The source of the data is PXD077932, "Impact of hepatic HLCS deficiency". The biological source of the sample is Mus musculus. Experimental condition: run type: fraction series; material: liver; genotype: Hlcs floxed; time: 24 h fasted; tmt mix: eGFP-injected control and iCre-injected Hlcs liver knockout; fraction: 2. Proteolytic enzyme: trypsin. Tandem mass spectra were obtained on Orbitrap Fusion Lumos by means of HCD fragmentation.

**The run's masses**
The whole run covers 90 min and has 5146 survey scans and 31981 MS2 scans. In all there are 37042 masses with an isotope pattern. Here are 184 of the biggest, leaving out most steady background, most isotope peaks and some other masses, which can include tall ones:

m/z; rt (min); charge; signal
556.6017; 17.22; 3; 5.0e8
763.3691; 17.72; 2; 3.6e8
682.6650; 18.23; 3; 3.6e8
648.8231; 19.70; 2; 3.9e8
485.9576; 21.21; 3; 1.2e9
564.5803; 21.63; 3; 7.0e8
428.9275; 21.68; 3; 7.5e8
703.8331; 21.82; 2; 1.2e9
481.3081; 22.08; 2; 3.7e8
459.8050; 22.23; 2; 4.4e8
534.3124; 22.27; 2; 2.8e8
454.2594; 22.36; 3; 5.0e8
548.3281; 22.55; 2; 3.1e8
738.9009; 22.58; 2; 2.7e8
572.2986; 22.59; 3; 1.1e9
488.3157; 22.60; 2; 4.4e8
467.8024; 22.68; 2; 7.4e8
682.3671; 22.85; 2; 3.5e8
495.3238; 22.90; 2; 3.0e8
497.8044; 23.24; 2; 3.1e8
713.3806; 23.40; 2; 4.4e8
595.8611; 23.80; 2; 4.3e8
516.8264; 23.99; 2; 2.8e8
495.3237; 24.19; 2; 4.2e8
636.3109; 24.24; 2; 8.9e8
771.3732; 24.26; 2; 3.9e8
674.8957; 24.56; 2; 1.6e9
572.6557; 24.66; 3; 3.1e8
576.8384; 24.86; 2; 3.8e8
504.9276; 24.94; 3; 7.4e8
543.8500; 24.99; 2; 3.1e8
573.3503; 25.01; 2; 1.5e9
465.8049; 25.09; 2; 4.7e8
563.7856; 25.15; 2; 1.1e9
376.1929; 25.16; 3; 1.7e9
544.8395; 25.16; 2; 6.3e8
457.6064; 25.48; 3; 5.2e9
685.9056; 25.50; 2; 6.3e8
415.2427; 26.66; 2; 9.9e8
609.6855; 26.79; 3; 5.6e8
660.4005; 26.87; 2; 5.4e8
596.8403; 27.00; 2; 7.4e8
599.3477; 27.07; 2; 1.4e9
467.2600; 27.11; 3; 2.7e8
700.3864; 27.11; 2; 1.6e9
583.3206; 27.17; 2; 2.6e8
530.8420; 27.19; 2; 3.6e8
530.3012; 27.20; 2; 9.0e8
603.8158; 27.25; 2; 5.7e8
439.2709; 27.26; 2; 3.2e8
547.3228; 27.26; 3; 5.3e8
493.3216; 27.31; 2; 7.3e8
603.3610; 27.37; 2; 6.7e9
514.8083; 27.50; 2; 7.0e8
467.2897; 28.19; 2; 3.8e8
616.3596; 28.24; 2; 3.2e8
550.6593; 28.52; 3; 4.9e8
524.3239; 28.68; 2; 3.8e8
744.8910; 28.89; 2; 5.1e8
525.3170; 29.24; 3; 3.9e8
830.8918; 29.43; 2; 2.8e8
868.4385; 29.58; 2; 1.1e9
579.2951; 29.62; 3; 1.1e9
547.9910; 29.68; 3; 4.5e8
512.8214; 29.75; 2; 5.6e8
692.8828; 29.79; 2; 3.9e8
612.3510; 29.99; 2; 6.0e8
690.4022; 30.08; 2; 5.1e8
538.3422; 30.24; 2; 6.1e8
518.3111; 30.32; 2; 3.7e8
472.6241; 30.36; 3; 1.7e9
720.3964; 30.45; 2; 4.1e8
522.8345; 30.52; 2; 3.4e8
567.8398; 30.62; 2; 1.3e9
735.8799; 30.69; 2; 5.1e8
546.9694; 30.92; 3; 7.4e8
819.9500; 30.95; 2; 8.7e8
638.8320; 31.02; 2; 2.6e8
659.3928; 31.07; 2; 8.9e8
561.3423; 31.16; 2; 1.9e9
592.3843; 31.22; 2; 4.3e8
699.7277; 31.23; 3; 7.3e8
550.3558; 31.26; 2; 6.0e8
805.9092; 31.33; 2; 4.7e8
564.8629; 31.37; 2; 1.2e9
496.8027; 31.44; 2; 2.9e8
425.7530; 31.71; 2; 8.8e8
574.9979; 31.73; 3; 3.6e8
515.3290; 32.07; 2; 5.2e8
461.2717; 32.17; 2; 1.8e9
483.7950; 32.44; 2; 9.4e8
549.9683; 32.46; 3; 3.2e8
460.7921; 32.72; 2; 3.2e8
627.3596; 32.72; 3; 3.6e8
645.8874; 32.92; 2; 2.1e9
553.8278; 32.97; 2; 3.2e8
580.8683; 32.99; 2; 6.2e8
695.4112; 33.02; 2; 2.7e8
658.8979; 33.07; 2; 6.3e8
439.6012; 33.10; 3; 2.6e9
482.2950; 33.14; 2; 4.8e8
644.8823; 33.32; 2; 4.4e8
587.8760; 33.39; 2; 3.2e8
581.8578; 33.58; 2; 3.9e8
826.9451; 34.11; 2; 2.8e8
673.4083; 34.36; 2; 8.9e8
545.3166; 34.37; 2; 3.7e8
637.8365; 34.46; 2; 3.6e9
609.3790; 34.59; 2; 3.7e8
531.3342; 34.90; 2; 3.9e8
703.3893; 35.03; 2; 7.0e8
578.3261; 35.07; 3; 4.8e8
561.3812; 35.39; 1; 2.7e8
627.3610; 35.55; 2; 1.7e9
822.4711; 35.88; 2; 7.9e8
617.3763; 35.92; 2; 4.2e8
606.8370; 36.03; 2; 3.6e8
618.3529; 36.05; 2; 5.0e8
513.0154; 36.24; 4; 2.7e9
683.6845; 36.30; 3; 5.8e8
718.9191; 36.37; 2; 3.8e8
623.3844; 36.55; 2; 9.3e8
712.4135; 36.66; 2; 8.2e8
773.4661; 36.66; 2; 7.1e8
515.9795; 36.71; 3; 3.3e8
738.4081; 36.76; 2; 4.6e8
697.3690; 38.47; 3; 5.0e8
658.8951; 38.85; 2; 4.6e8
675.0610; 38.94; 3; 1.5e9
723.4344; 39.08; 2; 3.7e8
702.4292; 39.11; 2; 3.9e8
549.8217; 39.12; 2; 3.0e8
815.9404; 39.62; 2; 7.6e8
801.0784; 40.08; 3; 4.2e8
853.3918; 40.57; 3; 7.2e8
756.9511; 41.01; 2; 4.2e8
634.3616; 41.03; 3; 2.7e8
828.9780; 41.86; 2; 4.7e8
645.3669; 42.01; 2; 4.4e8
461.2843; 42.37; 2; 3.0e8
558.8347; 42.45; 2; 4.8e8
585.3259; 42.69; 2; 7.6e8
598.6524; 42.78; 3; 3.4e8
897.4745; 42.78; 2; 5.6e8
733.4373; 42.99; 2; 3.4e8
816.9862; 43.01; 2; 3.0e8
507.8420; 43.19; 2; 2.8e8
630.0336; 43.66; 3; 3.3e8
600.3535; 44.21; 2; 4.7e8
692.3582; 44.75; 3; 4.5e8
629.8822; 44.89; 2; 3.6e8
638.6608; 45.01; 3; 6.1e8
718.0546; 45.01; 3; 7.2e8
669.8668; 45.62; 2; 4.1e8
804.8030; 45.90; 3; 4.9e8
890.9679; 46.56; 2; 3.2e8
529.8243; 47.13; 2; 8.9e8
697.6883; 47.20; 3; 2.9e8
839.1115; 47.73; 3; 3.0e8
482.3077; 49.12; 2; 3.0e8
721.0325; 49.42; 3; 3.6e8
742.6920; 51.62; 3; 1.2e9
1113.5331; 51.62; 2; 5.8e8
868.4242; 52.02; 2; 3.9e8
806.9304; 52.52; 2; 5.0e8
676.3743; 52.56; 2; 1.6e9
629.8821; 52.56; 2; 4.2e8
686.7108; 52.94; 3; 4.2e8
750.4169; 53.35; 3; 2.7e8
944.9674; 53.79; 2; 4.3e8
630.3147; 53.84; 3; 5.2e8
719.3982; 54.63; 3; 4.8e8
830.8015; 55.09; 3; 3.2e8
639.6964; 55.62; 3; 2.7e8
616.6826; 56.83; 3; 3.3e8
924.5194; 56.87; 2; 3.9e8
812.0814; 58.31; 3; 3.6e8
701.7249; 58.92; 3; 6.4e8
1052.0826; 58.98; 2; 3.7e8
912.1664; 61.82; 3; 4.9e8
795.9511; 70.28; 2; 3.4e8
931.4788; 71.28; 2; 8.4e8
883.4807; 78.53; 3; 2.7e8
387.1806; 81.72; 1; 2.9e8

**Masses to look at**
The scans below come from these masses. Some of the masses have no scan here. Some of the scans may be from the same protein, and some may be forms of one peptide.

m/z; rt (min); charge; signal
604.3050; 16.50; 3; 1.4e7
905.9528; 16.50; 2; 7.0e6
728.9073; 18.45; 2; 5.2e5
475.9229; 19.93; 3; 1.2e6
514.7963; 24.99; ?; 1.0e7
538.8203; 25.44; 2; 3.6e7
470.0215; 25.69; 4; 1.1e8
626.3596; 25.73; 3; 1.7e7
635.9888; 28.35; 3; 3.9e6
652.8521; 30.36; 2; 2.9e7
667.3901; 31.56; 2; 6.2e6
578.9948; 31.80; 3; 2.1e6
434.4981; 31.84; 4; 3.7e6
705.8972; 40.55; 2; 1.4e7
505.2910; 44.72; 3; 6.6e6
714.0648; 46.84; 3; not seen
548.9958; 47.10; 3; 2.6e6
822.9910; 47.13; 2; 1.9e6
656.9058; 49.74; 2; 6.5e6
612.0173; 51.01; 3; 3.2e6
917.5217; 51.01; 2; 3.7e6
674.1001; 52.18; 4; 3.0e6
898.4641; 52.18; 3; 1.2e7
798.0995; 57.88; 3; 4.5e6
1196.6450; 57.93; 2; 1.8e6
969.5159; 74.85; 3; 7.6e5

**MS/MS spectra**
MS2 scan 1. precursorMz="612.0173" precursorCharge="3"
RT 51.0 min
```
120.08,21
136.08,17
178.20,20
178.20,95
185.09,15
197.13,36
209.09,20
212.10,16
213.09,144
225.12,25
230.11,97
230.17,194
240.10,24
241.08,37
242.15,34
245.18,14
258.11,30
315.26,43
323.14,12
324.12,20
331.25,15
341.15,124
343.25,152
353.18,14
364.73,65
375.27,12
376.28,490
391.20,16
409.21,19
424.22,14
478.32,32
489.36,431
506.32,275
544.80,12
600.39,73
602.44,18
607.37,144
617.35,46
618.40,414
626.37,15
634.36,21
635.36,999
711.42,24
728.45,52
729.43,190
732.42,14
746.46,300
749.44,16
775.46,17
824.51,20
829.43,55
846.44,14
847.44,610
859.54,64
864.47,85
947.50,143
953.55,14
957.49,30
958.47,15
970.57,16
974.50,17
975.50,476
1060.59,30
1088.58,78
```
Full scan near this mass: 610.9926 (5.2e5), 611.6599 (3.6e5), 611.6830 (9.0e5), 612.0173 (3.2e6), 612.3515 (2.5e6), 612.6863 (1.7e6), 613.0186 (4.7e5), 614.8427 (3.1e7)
Interpreted peaks: 376.28 y1 +K[+229.1629], 489.36 y2 +L, 245.18 y2++, 618.40 y3 +E, 746.46 y4 +Q, 859.54 y5 +L, 343.25 b1 +[+229.1629]-L, 506.32 b2 +Y, 635.36 b3 +E, 732.42 b4 +P, 847.44 b5 +D, 975.50 b6 +Q, 1088.58 b7 +L, 600.39 y3-H2O, 728.45 y4-H2O, 729.43 y4-NH3, 364.73 y4-H2O++, 970.57 y6-NH3, 617.35 b3-H2O, 829.43 b5-H2O, 957.49 b6-H2O, 958.47 b6-NH3, 315.26 a1, 478.32 a2, 607.37 a3, 947.50 a6, 1060.59 a7, 185.09 PD-CO internal, 213.09 PD internal, 230.11 QE-CO internal, 240.10 QE-H2O internal, 242.15 QL internal, 258.11 QE internal, 341.15 PDQ internal, 136.08 immonium Y, 230.17 intact tag
Candidate: [+229.1629]-LYEPDQLQELK[+229.1629] (confidence 99%)
From: Constitutive coactivator of PPAR-gamma-like protein 1 (FAM120A, Q6A0A9) (or a close relative)

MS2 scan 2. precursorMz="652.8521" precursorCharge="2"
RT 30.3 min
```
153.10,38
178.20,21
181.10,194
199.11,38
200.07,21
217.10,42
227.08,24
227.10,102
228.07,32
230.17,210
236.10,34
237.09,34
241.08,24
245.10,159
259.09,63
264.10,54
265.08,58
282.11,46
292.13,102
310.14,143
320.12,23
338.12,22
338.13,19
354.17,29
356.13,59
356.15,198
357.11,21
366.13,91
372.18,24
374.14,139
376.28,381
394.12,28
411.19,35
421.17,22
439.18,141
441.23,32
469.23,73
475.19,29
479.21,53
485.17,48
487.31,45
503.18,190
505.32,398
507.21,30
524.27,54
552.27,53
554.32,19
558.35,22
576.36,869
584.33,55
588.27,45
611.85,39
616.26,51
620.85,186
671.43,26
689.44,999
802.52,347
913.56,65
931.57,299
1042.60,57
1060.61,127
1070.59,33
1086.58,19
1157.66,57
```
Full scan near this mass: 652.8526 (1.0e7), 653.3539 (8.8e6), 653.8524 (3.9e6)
Interpreted peaks: 376.28 y1 +K[+229.1629], 505.32 y2 +E, 576.36 y3 +A, 689.44 y4 +L, 802.52 y5 +I, 931.57 y6 +E, 1060.61 y7 +E, 1157.66 y8 +P, 245.10 b2 +M[+15.9949]P, 374.14 b3 +E, 503.18 b4 +E, 616.26 b5 +I, 487.31 y2-H2O, 558.35 y3-H2O, 671.43 y4-H2O, 913.56 y6-H2O, 1042.60 y7-H2O, 181.10 b2-CH4SO, 227.08 b2-H2O, 310.14 b3-CH4SO, 356.13 b3-H2O, 439.18 b4-CH4SO, 485.17 b4-H2O, 552.27 b5-CH4SO, 217.10 a2, 475.19 a4, 588.27 a5, 620.85 precursor-CH4SO++, 199.11 PE-CO internal, 227.10 PE internal, 241.08 EE-H2O internal, 259.09 EE internal, 338.13 PEE-H2O internal, 354.17 EEI-H2O internal, 356.15 PEE internal, 372.18 EEI internal, 469.23 PEEI internal, 230.17 intact tag
Candidate: M[+15.9949]PEEILAEK[+229.1629] (confidence 99%)
From: Carboxylesterase 1E (Ces1e, Q64176)

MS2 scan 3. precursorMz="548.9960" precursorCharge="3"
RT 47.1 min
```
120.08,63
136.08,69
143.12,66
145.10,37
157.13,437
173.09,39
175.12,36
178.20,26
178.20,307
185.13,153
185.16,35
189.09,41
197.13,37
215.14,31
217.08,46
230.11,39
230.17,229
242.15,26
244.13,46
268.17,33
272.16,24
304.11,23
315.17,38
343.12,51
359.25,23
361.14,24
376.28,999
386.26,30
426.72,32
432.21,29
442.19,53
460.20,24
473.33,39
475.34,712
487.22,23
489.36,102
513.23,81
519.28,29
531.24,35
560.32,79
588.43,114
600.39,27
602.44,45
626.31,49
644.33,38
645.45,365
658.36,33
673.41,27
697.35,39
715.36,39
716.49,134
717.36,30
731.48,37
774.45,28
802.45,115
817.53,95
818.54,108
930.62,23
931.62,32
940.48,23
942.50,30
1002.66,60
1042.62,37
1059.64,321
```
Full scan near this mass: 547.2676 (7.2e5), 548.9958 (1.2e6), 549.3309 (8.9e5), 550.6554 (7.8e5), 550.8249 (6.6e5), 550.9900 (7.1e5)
Interpreted peaks: 376.28 y1 +K[+229.1629], 475.34 y2 +V, 588.43 y3 +L, 645.45 y4 +G, 716.49 y5 +A, 817.53 y6 +T, 930.62 y7 +L, 185.13 b2 +AI, 272.16 b3 +S, 644.33 b7, 715.36 b8 +A, 359.25 y1-NH3, 626.31 b7-H2O, 697.35 b8-H2O, 157.13 a2, 145.10 TA-CO internal, 173.09 TA internal, 189.09 SE-CO internal, 197.13 LT-H2O internal, 215.14 LT internal, 217.08 SE internal, 230.11 TAG internal, 242.15 AGL internal, 244.13 SGV internal, 304.11 SES internal, 315.17 SGVA internal, 361.14 SESG internal, 230.17 intact tag
Candidate: AISESGVALTAGLVK[+229.1629] (confidence 99%)
From: Carboxylesterase 1E (Ces1e, Q64176)

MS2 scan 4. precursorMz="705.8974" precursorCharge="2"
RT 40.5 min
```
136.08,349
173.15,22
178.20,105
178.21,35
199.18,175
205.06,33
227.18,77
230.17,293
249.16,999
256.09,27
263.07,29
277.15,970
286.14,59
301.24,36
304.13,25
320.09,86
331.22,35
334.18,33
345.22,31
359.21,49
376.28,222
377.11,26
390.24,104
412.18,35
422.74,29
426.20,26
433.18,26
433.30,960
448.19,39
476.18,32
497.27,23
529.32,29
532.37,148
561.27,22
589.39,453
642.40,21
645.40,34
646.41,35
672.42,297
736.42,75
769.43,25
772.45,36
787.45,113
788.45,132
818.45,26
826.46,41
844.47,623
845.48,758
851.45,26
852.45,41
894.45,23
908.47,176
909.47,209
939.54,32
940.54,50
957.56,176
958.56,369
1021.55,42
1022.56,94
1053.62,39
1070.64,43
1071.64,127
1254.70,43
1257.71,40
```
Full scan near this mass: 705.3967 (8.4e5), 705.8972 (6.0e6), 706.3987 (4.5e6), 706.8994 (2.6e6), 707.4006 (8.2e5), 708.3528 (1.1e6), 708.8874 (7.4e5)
Interpreted peaks: 376.28 y1 +K[+229.1629], 433.30 y2 +G, 532.37 y3 +V, 589.39 y4 +G, 736.42 y5 +M[+15.9949], 851.45 y6 +D, 908.47 y7 +G, 1021.55 y8 +I, 277.15 b2 +YI, 390.24 b3 +I, 672.42 y5-CH4SO, 787.45 y6-CH4SO, 844.47 y7-CH4SO, 957.56 y8-CH4SO, 1070.64 y9-CH4SO, 249.16 a2, 199.18 II-CO internal, 205.06 M[+15.9949]G internal, 227.18 II internal, 263.07 DM[+15.9949] internal, 286.14 IGD internal, 304.13 M[+15.9949]GV internal, 320.09 GDM[+15.9949] internal, 377.11 GDM[+15.9949]G internal, 433.18 IGDM[+15.9949] internal, 136.08 immonium Y, 230.17 intact tag
Candidate: YIIIGDM[+15.9949]GVGK[+229.1629] (confidence 99%)
From: Ras-related protein Rab-14 (Rab14, Q91V41)

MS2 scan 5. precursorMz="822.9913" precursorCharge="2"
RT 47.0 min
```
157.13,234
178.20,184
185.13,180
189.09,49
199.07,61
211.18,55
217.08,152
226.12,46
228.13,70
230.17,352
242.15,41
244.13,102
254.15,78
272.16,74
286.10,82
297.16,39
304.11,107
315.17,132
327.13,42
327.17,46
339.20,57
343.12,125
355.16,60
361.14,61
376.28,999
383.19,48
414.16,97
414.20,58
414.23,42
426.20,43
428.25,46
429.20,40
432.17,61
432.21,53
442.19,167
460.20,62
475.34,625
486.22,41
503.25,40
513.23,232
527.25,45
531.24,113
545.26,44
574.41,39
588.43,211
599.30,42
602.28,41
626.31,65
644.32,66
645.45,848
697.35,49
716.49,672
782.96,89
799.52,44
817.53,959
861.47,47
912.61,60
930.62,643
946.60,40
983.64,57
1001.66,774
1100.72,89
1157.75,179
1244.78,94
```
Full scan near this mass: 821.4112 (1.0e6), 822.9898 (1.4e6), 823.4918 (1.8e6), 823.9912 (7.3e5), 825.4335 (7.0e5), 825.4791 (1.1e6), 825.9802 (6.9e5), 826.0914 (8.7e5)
The same neutral mass as scan 3, at another charge and at about the same time. Recurring here: that scan's b7, y1, y2, y3, y4, y5, y6 and y7.
Interpreted peaks: 376.28 y1 +K[+229.1629], 475.34 y2 +V, 588.43 y3 +L, 645.45 y4 +G, 716.49 y5 +A, 817.53 y6 +T, 930.62 y7 +L, 1001.66 y8 +A, 1100.72 y9 +V, 1157.75 y10 +G, 1244.78 y11 +S, 185.13 b2 +AI, 272.16 b3 +S, 545.26 b6 +ESG, 644.32 b7 +V, 799.52 y6-H2O, 912.61 y7-H2O, 983.64 y8-H2O, 254.15 b3-H2O, 383.19 b4-H2O, 527.25 b6-H2O, 626.31 b7-H2O, 697.35 b8-H2O, 157.13 a2, 189.09 SE-CO internal, 199.07 SE-H2O internal, 217.08 SE internal, 226.12 SGV-H2O internal, 228.13 GVA internal, 242.15 AGL internal, 244.13 SGV internal, 286.10 SES-H2O internal, 304.11 SES internal, 315.17 SGVA internal, 361.14 SESG internal, 230.17 intact tag
Candidate: AISESGVALTAGLVK[+229.1629] (confidence 99%)
From: Carboxylesterase 1E (Ces1e, Q64176)

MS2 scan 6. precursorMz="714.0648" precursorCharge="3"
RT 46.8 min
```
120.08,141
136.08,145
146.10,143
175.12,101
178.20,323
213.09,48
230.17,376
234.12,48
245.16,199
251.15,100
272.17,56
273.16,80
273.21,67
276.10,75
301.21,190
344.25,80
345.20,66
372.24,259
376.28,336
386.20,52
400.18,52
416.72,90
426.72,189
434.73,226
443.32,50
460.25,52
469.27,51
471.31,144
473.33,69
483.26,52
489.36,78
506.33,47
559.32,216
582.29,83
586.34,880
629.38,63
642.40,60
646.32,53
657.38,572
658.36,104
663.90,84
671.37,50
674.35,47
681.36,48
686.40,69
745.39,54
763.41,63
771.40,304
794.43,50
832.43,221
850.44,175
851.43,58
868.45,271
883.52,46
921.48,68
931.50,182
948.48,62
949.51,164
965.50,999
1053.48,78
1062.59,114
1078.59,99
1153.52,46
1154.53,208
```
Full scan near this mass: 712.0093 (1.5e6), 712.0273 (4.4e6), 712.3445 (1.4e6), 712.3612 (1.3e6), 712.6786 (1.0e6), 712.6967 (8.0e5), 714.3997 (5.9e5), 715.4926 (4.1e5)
Interpreted peaks: 175.12 y1 +R, 272.17 y2 +P, 460.25 y4 +ST, 559.32 y5 +V, 674.35 y6 +D, 771.40 y7 +P, 386.20 y7++, 868.45 y8 +P, 434.73 y8++, 965.50 y9 +P, 483.26 y9++, 1078.59 y10 +L, 251.15 b2 +LH, 763.41 b8, 850.44 b9 +S, 949.51 b10 +V, 1062.59 b11 +L, 851.43 y8-NH3, 948.48 y9-NH3, 745.39 b8-H2O, 832.43 b9-H2O, 416.72 b9-H2O++, 931.50 b10-H2O, 400.18 PGSAS internal
Candidate: LHPGSASLSVLLPPPDVSTPR (confidence 99%)
From: Peroxisomal leader peptide-processing protease (Tysnd1, Q9DBA6)

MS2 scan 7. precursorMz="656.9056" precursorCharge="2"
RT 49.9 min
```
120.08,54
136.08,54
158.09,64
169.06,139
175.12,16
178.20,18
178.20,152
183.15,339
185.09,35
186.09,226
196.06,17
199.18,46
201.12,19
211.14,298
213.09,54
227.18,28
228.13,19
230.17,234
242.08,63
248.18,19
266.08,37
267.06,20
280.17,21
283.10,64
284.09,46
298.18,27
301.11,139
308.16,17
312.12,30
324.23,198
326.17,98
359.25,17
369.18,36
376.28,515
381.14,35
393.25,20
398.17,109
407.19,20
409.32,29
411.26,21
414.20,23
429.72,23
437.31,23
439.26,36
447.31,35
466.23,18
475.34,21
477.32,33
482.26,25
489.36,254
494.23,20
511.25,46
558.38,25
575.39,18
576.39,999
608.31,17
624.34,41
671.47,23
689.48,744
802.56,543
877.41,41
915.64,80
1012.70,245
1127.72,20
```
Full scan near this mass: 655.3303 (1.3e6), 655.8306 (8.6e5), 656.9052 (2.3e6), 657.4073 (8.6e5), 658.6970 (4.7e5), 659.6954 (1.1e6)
Interpreted peaks: 376.28 y1 +K[+229.1629], 489.36 y2 +L, 576.39 y3 +S, 689.48 y4 +I, 802.56 y5 +L, 915.64 y6 +I, 1012.70 y7 +P, 1127.72 y8 +D, 186.09 b2 +NA, 301.11 b3 +D, 398.17 b4 +P, 511.25 b5 +I, 624.34 b6 +L, 359.25 y1-NH3, 558.38 y3-H2O, 671.47 y4-H2O, 169.06 b2-NH3, 283.10 b3-H2O, 284.09 b3-NH3, 381.14 b4-NH3, 494.23 b5-NH3, 158.09 a2, 183.15 PI-CO internal, 185.09 DP-CO internal, 199.18 IL-CO internal, 201.12 IS internal, 211.14 PI internal, 213.09 DP internal, 227.18 IL internal, 324.23 PIL internal, 326.17 DPI internal, 437.31 PILI internal, 439.26 DPIL internal, 230.17 intact tag
Candidate: NADPILISLK[+229.1629] (confidence 99%)
From: Coronin-1C (Coro1c, Q9WUM4)

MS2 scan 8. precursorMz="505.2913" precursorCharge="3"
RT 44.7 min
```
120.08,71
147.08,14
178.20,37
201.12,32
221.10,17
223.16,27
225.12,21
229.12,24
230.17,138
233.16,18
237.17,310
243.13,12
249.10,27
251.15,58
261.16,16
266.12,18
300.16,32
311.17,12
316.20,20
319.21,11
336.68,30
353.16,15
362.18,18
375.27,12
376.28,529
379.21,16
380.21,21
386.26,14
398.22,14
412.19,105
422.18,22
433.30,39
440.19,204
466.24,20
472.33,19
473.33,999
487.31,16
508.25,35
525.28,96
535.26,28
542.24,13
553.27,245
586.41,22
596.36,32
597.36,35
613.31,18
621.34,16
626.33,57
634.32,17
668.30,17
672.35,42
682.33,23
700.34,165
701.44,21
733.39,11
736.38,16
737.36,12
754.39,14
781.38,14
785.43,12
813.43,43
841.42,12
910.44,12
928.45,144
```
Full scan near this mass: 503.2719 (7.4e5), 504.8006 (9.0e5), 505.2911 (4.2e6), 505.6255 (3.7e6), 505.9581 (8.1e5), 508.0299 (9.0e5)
Interpreted peaks: 376.28 y1 +K[+229.1629], 473.33 y2 +P, 237.17 y2++, 586.41 y3 +L, 701.44 y4 +D, 440.19 b4, 553.27 b5 +L, 700.34 b6 +F, 813.43 b7 +L, 928.45 b8 +D, 597.36 y8-H2O++, 422.18 b4-H2O, 535.26 b5-H2O, 682.33 b6-H2O, 910.44 b8-H2O, 147.08 a2, 412.19 a4, 525.28 a5, 672.35 a6, 785.43 a7, 201.12 LD-CO internal, 223.16 HL-CO internal, 229.12 LD internal, 233.16 LF-CO internal, 251.15 HL internal, 261.16 LF internal, 266.12 QH internal, 353.16 SQH internal, 379.21 QHL internal, 398.22 HLF internal, 466.24 SQHL internal, 120.08 immonium F, 230.17 intact tag
Candidate: SSQHLFLDLPK[+229.1629] (confidence 99%)
From: Methionine--tRNA ligase, cytoplasmic (Mars1, Q68FL6)

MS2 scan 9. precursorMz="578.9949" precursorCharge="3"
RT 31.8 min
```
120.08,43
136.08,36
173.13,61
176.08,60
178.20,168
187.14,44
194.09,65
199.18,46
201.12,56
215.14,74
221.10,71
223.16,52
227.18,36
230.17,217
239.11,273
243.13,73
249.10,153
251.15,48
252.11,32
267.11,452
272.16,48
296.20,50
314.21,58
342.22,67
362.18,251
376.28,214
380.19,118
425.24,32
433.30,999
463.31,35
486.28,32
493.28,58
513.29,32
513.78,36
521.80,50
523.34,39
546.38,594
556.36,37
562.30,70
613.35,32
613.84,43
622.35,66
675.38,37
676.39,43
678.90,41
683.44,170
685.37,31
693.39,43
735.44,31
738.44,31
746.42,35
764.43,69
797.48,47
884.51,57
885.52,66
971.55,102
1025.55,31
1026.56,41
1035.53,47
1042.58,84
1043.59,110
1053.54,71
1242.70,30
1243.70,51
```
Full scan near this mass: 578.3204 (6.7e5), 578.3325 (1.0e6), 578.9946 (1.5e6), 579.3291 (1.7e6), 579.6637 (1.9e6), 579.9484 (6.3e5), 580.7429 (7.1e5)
Interpreted peaks: 376.28 y1 +K[+229.1629], 433.30 y2 +G, 546.38 y3 +L, 683.44 y4 +H, 342.22 y4++, 797.48 y5 +N, 884.51 y6 +S, 971.55 y7 +S, 486.28 y7++, 1042.58 y8 +A, 521.80 y8++, 1242.70 y10 +SL, 267.11 b2 +HE, 380.19 b3 +L, 493.28 b4 +L, 693.39 b6 +SL, 764.43 b7 +A, 1025.55 y8-NH3, 249.10 b2-H2O, 362.18 b3-H2O, 562.30 b5-H2O, 675.38 b6-H2O, 746.42 b7-H2O, 239.11 a2, 173.13 LS-CO internal, 199.18 LL-CO internal, 201.12 LS internal, 215.14 EL-CO internal, 223.16 HL-CO internal, 227.18 LL internal, 243.13 EL internal, 251.15 HL internal, 252.11 NH internal, 272.16 SLA internal, 296.20 LLS-H2O internal, 314.21 LLS internal, 230.17 intact tag
Candidate: HELLSLASSNHLGK[+229.1629] (confidence 99%)
From: Eukaryotic translation initiation factor 3 subunit H (Eif3h, Q91WK2)

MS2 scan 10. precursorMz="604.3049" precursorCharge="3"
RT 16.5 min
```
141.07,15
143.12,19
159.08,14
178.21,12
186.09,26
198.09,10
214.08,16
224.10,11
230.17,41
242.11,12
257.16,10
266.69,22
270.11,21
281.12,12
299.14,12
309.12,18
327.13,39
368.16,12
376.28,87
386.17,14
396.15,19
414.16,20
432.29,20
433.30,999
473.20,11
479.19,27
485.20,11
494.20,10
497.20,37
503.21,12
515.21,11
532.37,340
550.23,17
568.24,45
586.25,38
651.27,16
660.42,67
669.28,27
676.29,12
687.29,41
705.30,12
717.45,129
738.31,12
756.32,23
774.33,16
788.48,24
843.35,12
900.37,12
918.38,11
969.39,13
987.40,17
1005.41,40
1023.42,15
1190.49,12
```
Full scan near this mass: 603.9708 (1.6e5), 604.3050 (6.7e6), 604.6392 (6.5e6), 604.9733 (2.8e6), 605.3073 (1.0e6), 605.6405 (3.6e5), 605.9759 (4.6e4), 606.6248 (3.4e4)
Interpreted peaks: 376.28 y1 +K[+229.1629], 433.30 y2 +G, 532.37 y3 +V, 266.69 y3++, 660.42 y5 +GA, 717.45 y6 +G, 788.48 y7 +A, 705.30 b8, 1023.42 b12, 270.11 b3-H2O, 327.13 b4-H2O, 414.16 b5-H2O, 515.21 b6-H2O, 586.25 b7-H2O, 687.29 b8-H2O, 774.33 b9-H2O, 918.38 b11-H2O, 1005.41 b12-H2O, 1190.49 b15-H2O, 159.08 a2, 186.09 AGG internal, 230.17 intact tag
Candidate: EGTGSTATSSGSAGGAVGK[+229.1629] (confidence 90%)
From: Eukaryotic translation initiation factor 3 subunit H (Eif3h, Q91WK2)

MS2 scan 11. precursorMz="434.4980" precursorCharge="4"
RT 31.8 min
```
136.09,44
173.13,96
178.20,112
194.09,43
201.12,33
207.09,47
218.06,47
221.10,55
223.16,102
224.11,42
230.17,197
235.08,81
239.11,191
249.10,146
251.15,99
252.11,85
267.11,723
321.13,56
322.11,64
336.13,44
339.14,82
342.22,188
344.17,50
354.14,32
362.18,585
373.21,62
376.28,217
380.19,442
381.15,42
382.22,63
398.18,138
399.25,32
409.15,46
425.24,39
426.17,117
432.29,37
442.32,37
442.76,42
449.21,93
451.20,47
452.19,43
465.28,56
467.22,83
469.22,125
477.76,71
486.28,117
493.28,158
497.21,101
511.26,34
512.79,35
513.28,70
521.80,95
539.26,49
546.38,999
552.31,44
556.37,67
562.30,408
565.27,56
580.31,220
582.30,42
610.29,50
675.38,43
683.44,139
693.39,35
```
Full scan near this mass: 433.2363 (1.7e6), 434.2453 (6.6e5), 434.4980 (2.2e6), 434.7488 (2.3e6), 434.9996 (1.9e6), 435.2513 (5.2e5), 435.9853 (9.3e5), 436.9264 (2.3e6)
Same neutral mass as scan 9, at another charge and at about the same time. The peaks in common include that scan's b4, b6, y1, y3, y4, y4++, y7++ and y8++.
Interpreted peaks: 376.28 y1 +K[+229.1629], 546.38 y3 +LG, 683.44 y4 +H, 342.22 y4++, 399.25 y5++ +N, 442.76 y6++ +S, 486.28 y7++ +S, 521.80 y8++ +A, 267.11 b2 +HE, 380.19 b3 +L, 493.28 b4 +L, 580.31 b5 +S, 693.39 b6 +L, 477.76 y7-NH3++, 512.79 y8-H2O++, 513.28 y8-NH3++, 249.10 b2-H2O, 362.18 b3-H2O, 562.30 b5-H2O, 675.38 b6-H2O, 239.11 a2, 465.28 a4, 552.31 a5, 173.13 LS-CO internal, 201.12 LS internal, 223.16 HL-CO internal, 224.11 NH-CO internal, 251.15 HL internal, 252.11 NH internal, 321.13 SNH-H2O internal, 339.14 SNH internal, 426.17 SSNH internal, 230.17 intact tag
Candidate: HELLSLASSNHLGK[+229.1629] (confidence 99%)
From: Eukaryotic translation initiation factor 3 subunit H (Eif3h, Q91WK2)

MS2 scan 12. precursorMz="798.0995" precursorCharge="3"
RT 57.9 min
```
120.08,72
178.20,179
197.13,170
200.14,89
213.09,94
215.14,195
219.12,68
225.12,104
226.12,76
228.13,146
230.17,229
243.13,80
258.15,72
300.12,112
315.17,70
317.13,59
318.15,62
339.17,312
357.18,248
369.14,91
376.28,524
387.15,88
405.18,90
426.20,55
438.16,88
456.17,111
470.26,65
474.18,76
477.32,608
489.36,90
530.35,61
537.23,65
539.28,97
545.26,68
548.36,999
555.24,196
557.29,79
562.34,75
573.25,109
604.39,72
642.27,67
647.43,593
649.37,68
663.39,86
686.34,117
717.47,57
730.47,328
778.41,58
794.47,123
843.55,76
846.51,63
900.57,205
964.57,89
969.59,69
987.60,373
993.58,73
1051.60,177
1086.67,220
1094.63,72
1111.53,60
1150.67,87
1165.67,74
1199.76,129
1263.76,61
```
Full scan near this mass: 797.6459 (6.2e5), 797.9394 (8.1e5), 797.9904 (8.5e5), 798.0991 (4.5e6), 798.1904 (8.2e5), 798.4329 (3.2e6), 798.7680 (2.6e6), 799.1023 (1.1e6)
Interpreted peaks: 376.28 y1 +K[+229.1629], 477.32 y2 +T, 548.36 y3 +A, 647.43 y4 +V, 794.47 y5 +M[+15.9949], 964.57 y7 +GL, 1051.60 y8 +S, 1150.67 y9 +V, 1263.76 y10 +I, 243.13 b2 +EI, 357.18 b3 +N, 470.26 b4 +L, 557.29 b5 +S, 530.35 y3-H2O, 730.47 y5-CH4SO, 843.55 y6-CH4SO, 900.57 y7-CH4SO, 987.60 y8-CH4SO, 1086.67 y9-CH4SO, 1199.76 y10-CH4SO, 225.12 b2-H2O, 339.17 b3-H2O, 539.28 b5-H2O, 1111.53 b11-H2O, 215.14 a2, 200.14 IN-CO internal, 213.09 PD internal, 228.13 IN internal, 258.15 SGL internal, 300.12 SPD internal, 315.17 NLS internal, 318.15 GLM[+15.9949] internal, 387.15 SPDS internal, 405.18 SGLM[+15.9949] internal, 474.18 PDSSS internal, 573.25 PDSSSV internal, 230.17 intact tag
Candidate: EINLSPDSSSVIVSGLM[+15.9949]VATK[+229.1629] (confidence 99%)
From: Fibronectin (Fn1, P11276)

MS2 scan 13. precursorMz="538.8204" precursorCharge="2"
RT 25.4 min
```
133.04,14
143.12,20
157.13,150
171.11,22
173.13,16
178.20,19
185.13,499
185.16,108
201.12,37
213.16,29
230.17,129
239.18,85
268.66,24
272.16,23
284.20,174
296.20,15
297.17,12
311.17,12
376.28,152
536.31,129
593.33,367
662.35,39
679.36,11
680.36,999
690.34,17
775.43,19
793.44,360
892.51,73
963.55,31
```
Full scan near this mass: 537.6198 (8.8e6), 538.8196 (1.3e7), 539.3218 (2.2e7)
Interpreted peaks: 376.28 y1 +K[+229.1629], 536.31 y2 +C[+57.0215], 593.33 y3 +G, 680.36 y4 +S, 793.44 y5 +I, 892.51 y6 +V, 963.55 y7 +A, 185.13 b2 +IA, 284.20 b3 +V, 662.35 y4-H2O, 775.43 y5-H2O, 157.13 a2, 143.12 AV-CO internal, 171.11 AV internal, 173.13 IS-CO internal, 185.16 VI-CO internal, 201.12 IS internal, 213.16 VI internal, 133.04 immonium C(cam), 230.17 intact tag
Candidate: IAVISGC[+57.0215]K[+229.1629] (confidence 99%)
From: Carboxylesterase 1E (Ces1e, Q64176)

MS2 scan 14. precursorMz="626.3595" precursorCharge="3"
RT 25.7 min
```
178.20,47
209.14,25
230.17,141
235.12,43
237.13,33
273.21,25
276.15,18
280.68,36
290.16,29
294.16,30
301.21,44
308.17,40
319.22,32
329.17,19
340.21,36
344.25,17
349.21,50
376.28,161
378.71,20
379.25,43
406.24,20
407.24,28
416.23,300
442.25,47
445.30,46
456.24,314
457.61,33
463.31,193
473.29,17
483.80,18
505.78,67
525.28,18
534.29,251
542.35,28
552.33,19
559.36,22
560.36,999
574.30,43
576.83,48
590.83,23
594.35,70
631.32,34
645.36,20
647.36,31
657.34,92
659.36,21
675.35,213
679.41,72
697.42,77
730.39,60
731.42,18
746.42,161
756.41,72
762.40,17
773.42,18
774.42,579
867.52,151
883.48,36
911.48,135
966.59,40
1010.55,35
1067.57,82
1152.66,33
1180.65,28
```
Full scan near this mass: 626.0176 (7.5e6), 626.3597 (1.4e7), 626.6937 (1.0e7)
Interpreted peaks: 376.28 y1 +K[+229.1629], 463.31 y2 +S, 560.36 y3 +P, 280.68 y3++, 697.42 y4 +H, 349.21 y4++, 867.52 y6 +GI, 966.59 y7 +V, 483.80 y7++, 552.33 y8++ +H, 731.42 y12++, 301.21 b1 +[+229.1629]-A, 416.23 b2 +N[+0.9840], 574.30 b4 +GT, 675.35 b5 +T, 774.42 b6 +V, 911.48 b7 +H, 456.24 b7++, 1010.55 b8 +V, 505.78 b8++, 1067.57 b9 +G, 534.29 b9++, 1180.65 b10 +I, 590.83 b10++, 659.36 b11++ +H, 445.30 y2-H2O, 542.35 y3-H2O, 679.41 y4-H2O, 340.21 y4-H2O++, 657.34 b5-H2O, 756.41 b6-H2O, 525.28 b9-H2O++, 273.21 a1, 647.36 a5, 746.42 a6, 883.48 a7, 1152.66 a10, 209.14 VH-CO internal, 235.12 HP internal, 237.13 VH internal, 294.16 HVG internal, 308.17 GIH internal, 407.24 HVGI internal, 230.17 intact tag
Candidate: [+229.1629]-AN[+0.9840]GTTVHVGIHPSK[+229.1629] (confidence 99%)
From: Large ribosomal subunit protein uL24 (Rpl26, P61255)

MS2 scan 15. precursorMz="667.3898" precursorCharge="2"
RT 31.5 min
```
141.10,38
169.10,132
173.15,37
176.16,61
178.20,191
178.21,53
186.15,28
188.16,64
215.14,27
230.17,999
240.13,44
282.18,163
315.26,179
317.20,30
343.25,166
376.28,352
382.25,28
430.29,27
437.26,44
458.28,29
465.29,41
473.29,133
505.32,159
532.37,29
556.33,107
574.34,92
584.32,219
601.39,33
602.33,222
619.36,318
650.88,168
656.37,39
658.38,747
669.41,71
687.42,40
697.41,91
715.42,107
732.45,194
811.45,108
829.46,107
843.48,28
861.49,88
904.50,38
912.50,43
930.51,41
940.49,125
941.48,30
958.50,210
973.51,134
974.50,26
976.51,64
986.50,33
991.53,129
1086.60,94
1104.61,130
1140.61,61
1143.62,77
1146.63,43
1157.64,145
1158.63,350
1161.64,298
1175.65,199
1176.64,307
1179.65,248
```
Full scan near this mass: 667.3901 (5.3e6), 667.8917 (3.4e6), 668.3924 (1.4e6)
Interpreted peaks: 376.28 y1 +K[+229.1629], 505.32 y2 +E, 619.36 y3 +N, 991.53 y7, 343.25 b1 +[+229.1629]-I, 458.28 b2 +D, 715.42 b5 +TGV, 829.46 b6 +N, 958.50 b7 +E, 602.33 y3-NH3, 973.51 y7-H2O, 974.50 y7-NH3, 697.41 b5-H2O, 811.45 b6-H2O, 940.49 b7-H2O, 941.48 b7-NH3, 315.26 a1, 430.29 a2, 687.42 a5, 930.51 a7, 658.38 precursor-H2O++, 230.17 intact tag
Candidate: [+229.1629]-IDTGVNEK[+229.1629] (confidence 60%) or anything else (confidence 40%)
From: Pericentriolar material 1 protein (Pcm1, Q9R0L6), if the peptide is right

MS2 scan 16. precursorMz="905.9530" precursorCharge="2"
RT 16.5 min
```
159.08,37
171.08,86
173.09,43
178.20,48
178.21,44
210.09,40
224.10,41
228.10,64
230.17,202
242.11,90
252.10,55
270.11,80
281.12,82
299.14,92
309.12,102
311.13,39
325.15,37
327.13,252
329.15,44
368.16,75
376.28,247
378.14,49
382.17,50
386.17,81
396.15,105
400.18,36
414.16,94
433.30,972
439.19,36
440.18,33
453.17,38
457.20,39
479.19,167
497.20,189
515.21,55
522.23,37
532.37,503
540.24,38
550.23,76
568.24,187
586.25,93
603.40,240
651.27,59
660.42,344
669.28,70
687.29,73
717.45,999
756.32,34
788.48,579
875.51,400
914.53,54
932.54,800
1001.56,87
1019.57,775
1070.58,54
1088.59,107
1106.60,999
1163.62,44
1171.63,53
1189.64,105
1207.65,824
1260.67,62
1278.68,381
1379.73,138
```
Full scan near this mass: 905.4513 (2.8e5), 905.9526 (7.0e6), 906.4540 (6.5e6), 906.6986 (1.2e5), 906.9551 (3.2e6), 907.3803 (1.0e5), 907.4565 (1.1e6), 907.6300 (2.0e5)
Same neutral mass as scan 10, in a different charge state and at about the same time. Recurring here: scan 10's y1, y2, y3, y5, y6 and y7.
Interpreted peaks: 376.28 y1 +K[+229.1629], 433.30 y2 +G, 532.37 y3 +V, 603.40 y4 +A, 660.42 y5 +G, 717.45 y6 +G, 788.48 y7 +A, 875.51 y8 +S, 932.54 y9 +G, 1019.57 y10 +S, 1106.60 y11 +S, 1207.65 y12 +T, 1278.68 y13 +A, 1379.73 y14 +T, 914.53 y9-H2O, 1001.56 y10-H2O, 1088.59 y11-H2O, 1189.64 y12-H2O, 1260.67 y13-H2O, 270.11 b3-H2O, 327.13 b4-H2O, 414.16 b5-H2O, 515.21 b6-H2O, 586.25 b7-H2O, 687.29 b8-H2O, 159.08 a2, 173.09 TA internal, 230.17 intact tag
Candidate: EGTGSTATSSGSAGGAVGK[+229.1629] (confidence 99%)
From: Eukaryotic translation initiation factor 3 subunit H (Eif3h, Q91WK2)

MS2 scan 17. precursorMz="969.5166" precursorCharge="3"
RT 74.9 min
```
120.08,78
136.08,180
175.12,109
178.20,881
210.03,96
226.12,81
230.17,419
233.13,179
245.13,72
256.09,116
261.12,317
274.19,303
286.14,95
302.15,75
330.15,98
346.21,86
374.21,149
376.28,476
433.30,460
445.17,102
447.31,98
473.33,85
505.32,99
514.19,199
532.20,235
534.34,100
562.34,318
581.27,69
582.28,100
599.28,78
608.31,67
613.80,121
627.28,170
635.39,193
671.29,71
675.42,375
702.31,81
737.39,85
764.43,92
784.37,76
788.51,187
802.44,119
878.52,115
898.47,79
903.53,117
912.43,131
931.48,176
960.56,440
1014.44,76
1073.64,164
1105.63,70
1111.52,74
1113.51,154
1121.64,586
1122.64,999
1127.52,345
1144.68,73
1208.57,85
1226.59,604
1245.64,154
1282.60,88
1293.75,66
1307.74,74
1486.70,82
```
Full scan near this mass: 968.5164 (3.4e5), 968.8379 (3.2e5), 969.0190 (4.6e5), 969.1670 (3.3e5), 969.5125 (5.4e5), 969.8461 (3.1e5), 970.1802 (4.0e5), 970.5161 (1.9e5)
Interpreted peaks: 376.28 y1 +K[+229.1629], 433.30 y2 +G, 562.34 y3 +E, 675.42 y4 +L, 788.51 y5 +I, 903.53 y6 +D, 960.56 y7 +G, 1073.64 y8 +I, 1144.68 y9 +A, 1307.74 y10 +Y, 784.37 b7, 912.43 b8 +Q, 1127.52 b10 +TN, 1226.59 b11 +V, 1486.70 b13 +PY, 1208.57 b11-H2O, 286.14 IGD internal, 374.21 PYI internal, 608.31 PYIYA internal, 671.29 PVTDEE internal, 136.08 immonium Y, 230.17 intact tag
Candidate: IPVTDEEQTNVPYIYAIGDILEGK[+229.1629] (confidence 99%)
From: Thioredoxin reductase 1, cytoplasmic (Txnrd1, Q9JMH6)

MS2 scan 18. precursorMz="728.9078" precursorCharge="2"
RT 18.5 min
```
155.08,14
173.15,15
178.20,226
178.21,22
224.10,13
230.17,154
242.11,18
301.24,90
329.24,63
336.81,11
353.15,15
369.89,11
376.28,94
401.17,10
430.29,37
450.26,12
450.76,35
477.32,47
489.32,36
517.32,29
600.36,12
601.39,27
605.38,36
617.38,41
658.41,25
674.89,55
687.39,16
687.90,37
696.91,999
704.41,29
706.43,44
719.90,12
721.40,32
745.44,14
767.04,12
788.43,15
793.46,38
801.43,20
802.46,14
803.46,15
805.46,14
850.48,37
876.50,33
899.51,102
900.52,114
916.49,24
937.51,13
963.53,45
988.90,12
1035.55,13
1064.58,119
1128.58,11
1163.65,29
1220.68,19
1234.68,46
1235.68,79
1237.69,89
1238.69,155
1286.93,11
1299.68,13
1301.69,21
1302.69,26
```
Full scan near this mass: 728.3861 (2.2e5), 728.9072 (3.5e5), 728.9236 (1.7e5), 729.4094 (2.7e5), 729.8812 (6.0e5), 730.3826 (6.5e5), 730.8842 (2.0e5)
Interpreted peaks: 376.28 y1 +K[+229.1629], 477.32 y2 +T, 605.38 y3 +Q, 706.43 y4 +T, 793.46 y5 +S, 1128.58 y8 +TSM[+15.9949], 329.24 b1 +[+229.1629]-V, 430.29 b2 +T, 517.32 b3 +S, 876.50 y6-CH4SO, 963.53 y7-CH4SO, 1064.58 y8-CH4SO, 600.36 b4-CH4SO, 687.39 b5-CH4SO, 788.43 b6-CH4SO, 916.49 b7-CH4SO, 301.24 a1, 489.32 a3, 696.91 precursor-CH4SO++, 719.90 precursor-H2O++, 230.17 intact tag
Candidate: [+229.1629]-VTSM[+15.9949]STQTK[+229.1629] (confidence 99%)
From: Charged multivesicular body protein 2b (Chmp2b, Q8BJF9)

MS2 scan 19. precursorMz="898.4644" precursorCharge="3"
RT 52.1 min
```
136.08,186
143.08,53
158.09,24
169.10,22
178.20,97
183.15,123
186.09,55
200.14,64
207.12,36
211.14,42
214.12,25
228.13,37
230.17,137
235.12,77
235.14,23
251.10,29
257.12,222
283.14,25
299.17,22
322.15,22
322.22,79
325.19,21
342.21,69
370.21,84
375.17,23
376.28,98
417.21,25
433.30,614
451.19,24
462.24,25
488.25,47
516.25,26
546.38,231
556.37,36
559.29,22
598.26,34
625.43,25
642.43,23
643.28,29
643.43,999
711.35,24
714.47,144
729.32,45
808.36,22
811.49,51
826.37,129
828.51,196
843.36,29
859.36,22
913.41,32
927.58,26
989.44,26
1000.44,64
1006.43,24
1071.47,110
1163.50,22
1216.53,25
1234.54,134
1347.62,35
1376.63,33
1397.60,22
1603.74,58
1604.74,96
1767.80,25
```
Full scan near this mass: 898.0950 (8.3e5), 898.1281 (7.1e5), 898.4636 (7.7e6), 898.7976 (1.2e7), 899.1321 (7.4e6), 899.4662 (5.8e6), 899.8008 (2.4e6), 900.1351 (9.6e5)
Interpreted peaks: 376.28 y1 +K[+229.1629], 433.30 y2 +G, 546.38 y3 +I, 643.43 y4 +P, 322.22 y4++, 714.47 y5 +A, 828.51 y6 +N, 927.58 y7 +V, 143.08 b2 +AA, 257.12 b3 +N, 370.21 b4 +L, 1603.74 b15, 625.43 y4-H2O, 811.49 y6-NH3, 516.25 b5-NH3, 342.21 a4, 158.09 AN-CO internal, 169.10 AP internal, 183.15 PI-CO internal, 186.09 AN internal, 200.14 NL-CO internal, 207.12 PH-CO internal, 211.14 PI internal, 214.12 VN internal, 228.13 NL internal, 235.12 PH internal, 283.14 NAP internal, 299.17 ANL internal, 322.15 SPH internal, 451.19 PHSE internal, 462.24 ANLY internal, 598.26 PHSEF internal, 711.35 PHSEFL internal, 136.08 immonium Y, 230.17 intact tag, 1604.74 b15 iso1
Candidate: AANLYASSPHSEFLDYVNAPIGK[+229.1629] (confidence 99%)
From: Hydroxyacid-oxoacid transhydrogenase, mitochondrial (Adhfe1, Q8R0N6)

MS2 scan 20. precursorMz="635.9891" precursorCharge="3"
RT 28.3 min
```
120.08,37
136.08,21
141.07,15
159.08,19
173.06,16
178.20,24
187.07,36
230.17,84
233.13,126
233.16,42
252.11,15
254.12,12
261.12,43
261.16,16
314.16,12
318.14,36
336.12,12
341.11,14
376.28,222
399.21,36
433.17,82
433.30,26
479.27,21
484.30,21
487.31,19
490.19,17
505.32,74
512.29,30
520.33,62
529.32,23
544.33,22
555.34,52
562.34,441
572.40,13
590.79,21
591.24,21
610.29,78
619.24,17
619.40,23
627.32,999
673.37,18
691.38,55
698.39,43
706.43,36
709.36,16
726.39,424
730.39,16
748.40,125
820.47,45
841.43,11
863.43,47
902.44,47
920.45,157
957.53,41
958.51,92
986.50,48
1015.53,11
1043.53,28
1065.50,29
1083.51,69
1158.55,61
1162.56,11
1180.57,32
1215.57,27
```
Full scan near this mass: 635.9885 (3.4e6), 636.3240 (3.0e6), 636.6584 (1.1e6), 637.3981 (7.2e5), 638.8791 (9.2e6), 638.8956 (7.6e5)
Interpreted peaks: 376.28 y1 +K[+229.1629], 505.32 y2 +E, 562.34 y3 +G, 691.38 y4 +E, 748.40 y5 +G, 863.43 y6 +D, 920.45 y7 +G, 1083.51 y8 +Y, 1180.57 y9 +P, 590.79 y9++, 399.21 b3 +RNQ, 512.29 b4 +L, 627.32 b5 +D, 314.16 b5++, 726.39 b6 +V, 986.50 b8 +PY, 1043.53 b9 +G, 1158.55 b10 +D, 1215.57 b11 +G, 487.31 y2-H2O, 544.33 y3-H2O, 673.37 y4-H2O, 730.39 y5-H2O, 902.44 y7-H2O, 1065.50 y8-H2O, 1162.56 y9-H2O, 254.12 b2-NH3, 610.29 b5-NH3, 709.36 b6-NH3, 484.30 a4, 698.39 a6, 958.51 a8, 1015.53 a9, 159.08 GE-CO internal, 173.06 GD internal, 187.07 GE internal, 233.13 PY-CO internal, 261.12 PY internal, 318.14 PYG internal, 336.12 YGD internal, 433.17 PYGD internal, 490.19 PYGDG internal, 619.24 PYGDGE internal, 136.08 immonium Y, 230.17 intact tag
Candidate: RNQLDVPYGDGEGEK[+229.1629] (confidence 99%)
From: Kynurenine formamidase (Afmid, Q8K4H1)

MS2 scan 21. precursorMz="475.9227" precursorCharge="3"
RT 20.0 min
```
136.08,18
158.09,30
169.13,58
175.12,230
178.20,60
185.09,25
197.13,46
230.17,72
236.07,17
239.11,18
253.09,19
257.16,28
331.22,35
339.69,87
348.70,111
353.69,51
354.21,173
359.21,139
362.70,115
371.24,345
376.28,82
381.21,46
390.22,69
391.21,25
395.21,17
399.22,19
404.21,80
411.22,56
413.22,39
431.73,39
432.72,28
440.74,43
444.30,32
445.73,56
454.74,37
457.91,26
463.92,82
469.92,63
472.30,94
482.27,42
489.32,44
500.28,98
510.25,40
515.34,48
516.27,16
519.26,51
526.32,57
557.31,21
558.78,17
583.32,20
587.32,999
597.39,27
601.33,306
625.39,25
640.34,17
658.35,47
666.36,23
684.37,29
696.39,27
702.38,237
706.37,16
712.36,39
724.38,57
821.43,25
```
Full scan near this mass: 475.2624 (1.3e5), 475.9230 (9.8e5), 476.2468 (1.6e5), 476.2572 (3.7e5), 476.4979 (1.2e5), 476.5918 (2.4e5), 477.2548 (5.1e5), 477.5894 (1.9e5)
Interpreted peaks: 175.12 y1 +R, 371.24 y3 +PV, 500.28 y4 +E, 601.33 y5 +T, 702.38 y6 +T, 359.21 b1 +[+229.1629]-E, 472.30 b2 +L, 587.32 b3 +D, 724.38 b4 +H, 362.70 b4++, 413.22 b5++ +T, 158.09 y1-NH3, 257.16 y2-NH3, 354.21 y3-NH3, 482.27 y4-H2O, 583.32 y5-H2O, 684.37 y6-H2O, 821.43 y7-H2O, 411.22 y7-H2O++, 706.37 b4-H2O, 353.69 b4-H2O++, 404.21 b5-H2O++, 454.74 b6-H2O++, 519.26 b7-H2O++, 331.22 a1, 444.30 a2, 696.39 a4, 469.92 precursor-H2O+++, 169.13 PV-CO internal, 197.13 PV internal, 239.11 HT internal, 253.09 DH internal, 230.17 intact tag
Candidate: [+229.1629]-ELDHTTEPVR (confidence 99%)
From: Peroxisomal leader peptide-processing protease (Tysnd1, Q9DBA6)

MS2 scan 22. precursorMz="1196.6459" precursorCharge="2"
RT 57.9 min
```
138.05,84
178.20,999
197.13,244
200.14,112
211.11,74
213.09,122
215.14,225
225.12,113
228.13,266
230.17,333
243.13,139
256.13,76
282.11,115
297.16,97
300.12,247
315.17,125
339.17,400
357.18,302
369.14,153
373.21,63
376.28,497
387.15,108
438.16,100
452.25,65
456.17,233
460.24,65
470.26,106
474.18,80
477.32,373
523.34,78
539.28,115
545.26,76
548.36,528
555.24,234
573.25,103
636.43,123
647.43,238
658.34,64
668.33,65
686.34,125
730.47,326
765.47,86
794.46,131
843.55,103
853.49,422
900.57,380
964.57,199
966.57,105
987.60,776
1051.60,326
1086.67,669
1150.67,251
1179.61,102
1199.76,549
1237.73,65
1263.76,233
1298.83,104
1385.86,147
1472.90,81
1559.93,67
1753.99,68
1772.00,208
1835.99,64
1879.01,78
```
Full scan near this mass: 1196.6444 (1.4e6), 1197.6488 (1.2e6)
Same neutral mass as scan 12, at another charge and at about the same time. Shared peaks include scan 12's y2, y3, y4, y5, y7, y8, y9 and y10.
Interpreted peaks: 376.28 y1 +K[+229.1629], 477.32 y2 +T, 548.36 y3 +A, 647.43 y4 +V, 794.46 y5 +M[+15.9949], 964.57 y7 +GL, 1051.60 y8 +S, 1150.67 y9 +V, 1263.76 y10 +I, 1835.99 y16, 243.13 b2 +EI, 357.18 b3 +N, 470.26 b4 +L, 730.47 y5-CH4SO, 843.55 y6-CH4SO, 900.57 y7-CH4SO, 987.60 y8-CH4SO, 1086.67 y9-CH4SO, 1199.76 y10-CH4SO, 1298.83 y11-CH4SO, 1385.86 y12-CH4SO, 1472.90 y13-CH4SO, 1559.93 y14-CH4SO, 1772.00 y16-CH4SO, 225.12 b2-H2O, 339.17 b3-H2O, 452.25 b4-H2O, 539.28 b5-H2O, 215.14 a2, 282.11 SPD-H2O internal, 297.16 NLS-H2O internal, 300.12 SPD internal, 315.17 NLS internal, 387.15 SPDS internal, 474.18 PDSSS internal, 573.25 PDSSSV internal, 230.17 intact tag
Candidate: EINLSPDSSSVIVSGLM[+15.9949]VATK[+229.1629] (confidence 99%)
From: Fibronectin (Fn1, P11276)

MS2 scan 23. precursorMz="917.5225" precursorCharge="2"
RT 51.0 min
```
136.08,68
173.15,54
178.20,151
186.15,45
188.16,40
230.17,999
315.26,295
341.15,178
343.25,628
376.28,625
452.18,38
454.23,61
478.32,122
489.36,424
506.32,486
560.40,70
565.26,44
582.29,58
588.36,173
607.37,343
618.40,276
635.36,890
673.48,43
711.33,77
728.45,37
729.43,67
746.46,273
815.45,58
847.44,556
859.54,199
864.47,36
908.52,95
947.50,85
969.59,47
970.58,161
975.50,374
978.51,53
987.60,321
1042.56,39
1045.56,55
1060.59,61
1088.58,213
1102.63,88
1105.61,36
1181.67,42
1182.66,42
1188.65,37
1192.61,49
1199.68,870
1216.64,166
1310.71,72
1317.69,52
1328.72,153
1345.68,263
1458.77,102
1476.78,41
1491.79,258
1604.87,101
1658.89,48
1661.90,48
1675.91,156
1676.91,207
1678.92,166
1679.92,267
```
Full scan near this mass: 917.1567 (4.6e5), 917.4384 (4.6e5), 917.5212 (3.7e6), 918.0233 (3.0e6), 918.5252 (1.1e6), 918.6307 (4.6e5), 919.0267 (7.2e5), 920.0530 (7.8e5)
Same neutral mass as scan 1, at another charge and at about the same time. The peaks in common include that scan's b5, b6, b7, y1, y2, y3, y4 and y5.
Interpreted peaks: 376.28 y1 +K[+229.1629], 489.36 y2 +L, 618.40 y3 +E, 746.46 y4 +Q, 859.54 y5 +L, 987.60 y6 +Q, 1102.63 y7 +D, 1199.68 y8 +P, 1328.72 y9 +E, 1491.79 y10 +Y, 343.25 b1 +[+229.1629]-L, 506.32 b2 +Y, 635.36 b3 +E, 847.44 b5 +PD, 975.50 b6 +Q, 1088.58 b7 +L, 1216.64 b8 +Q, 1345.68 b9 +E, 1458.77 b10 +L, 728.45 y4-H2O, 729.43 y4-NH3, 969.59 y6-H2O, 970.58 y6-NH3, 1181.67 y8-H2O, 1182.66 y8-NH3, 1310.71 y9-H2O, 315.26 a1, 478.32 a2, 607.37 a3, 947.50 a6, 1060.59 a7, 1188.65 a8, 1317.69 a9, 908.52 precursor-H2O++, 341.15 PDQ internal, 454.23 PDQL internal, 582.29 PDQLQ internal, 711.33 PDQLQE internal, 136.08 immonium Y, 230.17 intact tag
Candidate: [+229.1629]-LYEPDQLQELK[+229.1629] (confidence 99%)
From: Constitutive coactivator of PPAR-gamma-like protein 1 (FAM120A, Q6A0A9) (or a close relative)

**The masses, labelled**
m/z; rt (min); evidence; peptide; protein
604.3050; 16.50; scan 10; EGTGSTATSSGSAGGAVGK[+229.1629]; Eif3h
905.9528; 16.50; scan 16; EGTGSTATSSGSAGGAVGK[+229.1629]; Eif3h
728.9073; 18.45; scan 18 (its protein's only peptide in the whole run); [+229.1629]-VTSM[+15.9949]STQTK[+229.1629]; Chmp2b (rests on one peptide)
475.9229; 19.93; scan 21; [+229.1629]-ELDHTTEPVR; Tysnd1
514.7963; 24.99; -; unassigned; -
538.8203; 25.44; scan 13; IAVISGC[+57.0215]K[+229.1629]; Ces1e
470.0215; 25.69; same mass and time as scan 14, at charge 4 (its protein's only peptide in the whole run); [+229.1629]-AN[+0.9840]GTTVHVGIHPSK[+229.1629]; Rpl26 (rests on one peptide)
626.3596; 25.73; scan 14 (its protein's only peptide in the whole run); [+229.1629]-AN[+0.9840]GTTVHVGIHPSK[+229.1629]; Rpl26 (rests on one peptide)
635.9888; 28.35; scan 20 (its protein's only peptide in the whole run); RNQLDVPYGDGEGEK[+229.1629]; Afmid (rests on one peptide)
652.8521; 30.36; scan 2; M[+15.9949]PEEILAEK[+229.1629]; Ces1e
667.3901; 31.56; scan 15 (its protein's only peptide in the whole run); [+229.1629]-IDTGVNEK[+229.1629] (uncertain); Pcm1, if the peptide is right (rests on one peptide)
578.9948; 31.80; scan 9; HELLSLASSNHLGK[+229.1629]; Eif3h
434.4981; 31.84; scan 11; HELLSLASSNHLGK[+229.1629]; Eif3h
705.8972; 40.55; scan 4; YIIIGDM[+15.9949]GVGK[+229.1629]; Rab14
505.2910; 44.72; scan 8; SSQHLFLDLPK[+229.1629]; Mars1
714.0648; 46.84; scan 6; LHPGSASLSVLLPPPDVSTPR; Tysnd1
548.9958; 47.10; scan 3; AISESGVALTAGLVK[+229.1629]; Ces1e
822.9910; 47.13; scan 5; AISESGVALTAGLVK[+229.1629]; Ces1e
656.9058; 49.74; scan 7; NADPILISLK[+229.1629]; Coro1c
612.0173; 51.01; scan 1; [+229.1629]-LYEPDQLQELK[+229.1629]; FAM120A (or a close relative)
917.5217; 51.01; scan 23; [+229.1629]-LYEPDQLQELK[+229.1629]; FAM120A (or a close relative)
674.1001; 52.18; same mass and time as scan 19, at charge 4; AANLYASSPHSEFLDYVNAPIGK[+229.1629]; Adhfe1
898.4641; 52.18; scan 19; AANLYASSPHSEFLDYVNAPIGK[+229.1629]; Adhfe1
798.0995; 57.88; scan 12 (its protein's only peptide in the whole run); EINLSPDSSSVIVSGLM[+15.9949]VATK[+229.1629]; Fn1 (rests on one peptide)
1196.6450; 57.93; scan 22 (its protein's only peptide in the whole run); EINLSPDSSSVIVSGLM[+15.9949]VATK[+229.1629]; Fn1 (rests on one peptide)
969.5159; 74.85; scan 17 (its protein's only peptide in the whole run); IPVTDEEQTNVPYIYAIGDILEGK[+229.1629]; Txnrd1 (rests on one peptide)

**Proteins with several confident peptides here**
- Scans 2, 3, 5 and 13: 3 peptides of Carboxylesterase 1E (Ces1e, Q64176). These scans cover residues 244-258, 268-275 and 331-339 of its 562 residues.
- Scans 6 and 21: 2 peptides of Peroxisomal leader peptide-processing protease (Tysnd1, Q9DBA6). These scans cover residues 314-334 and 542-551 of its 568 residues.
- Scans 9, 10, 11 and 16: 2 peptides of Eukaryotic translation initiation factor 3 subunit H (Eif3h, Q91WK2). These scans cover residues 6-24 and 228-241 of its 352 residues.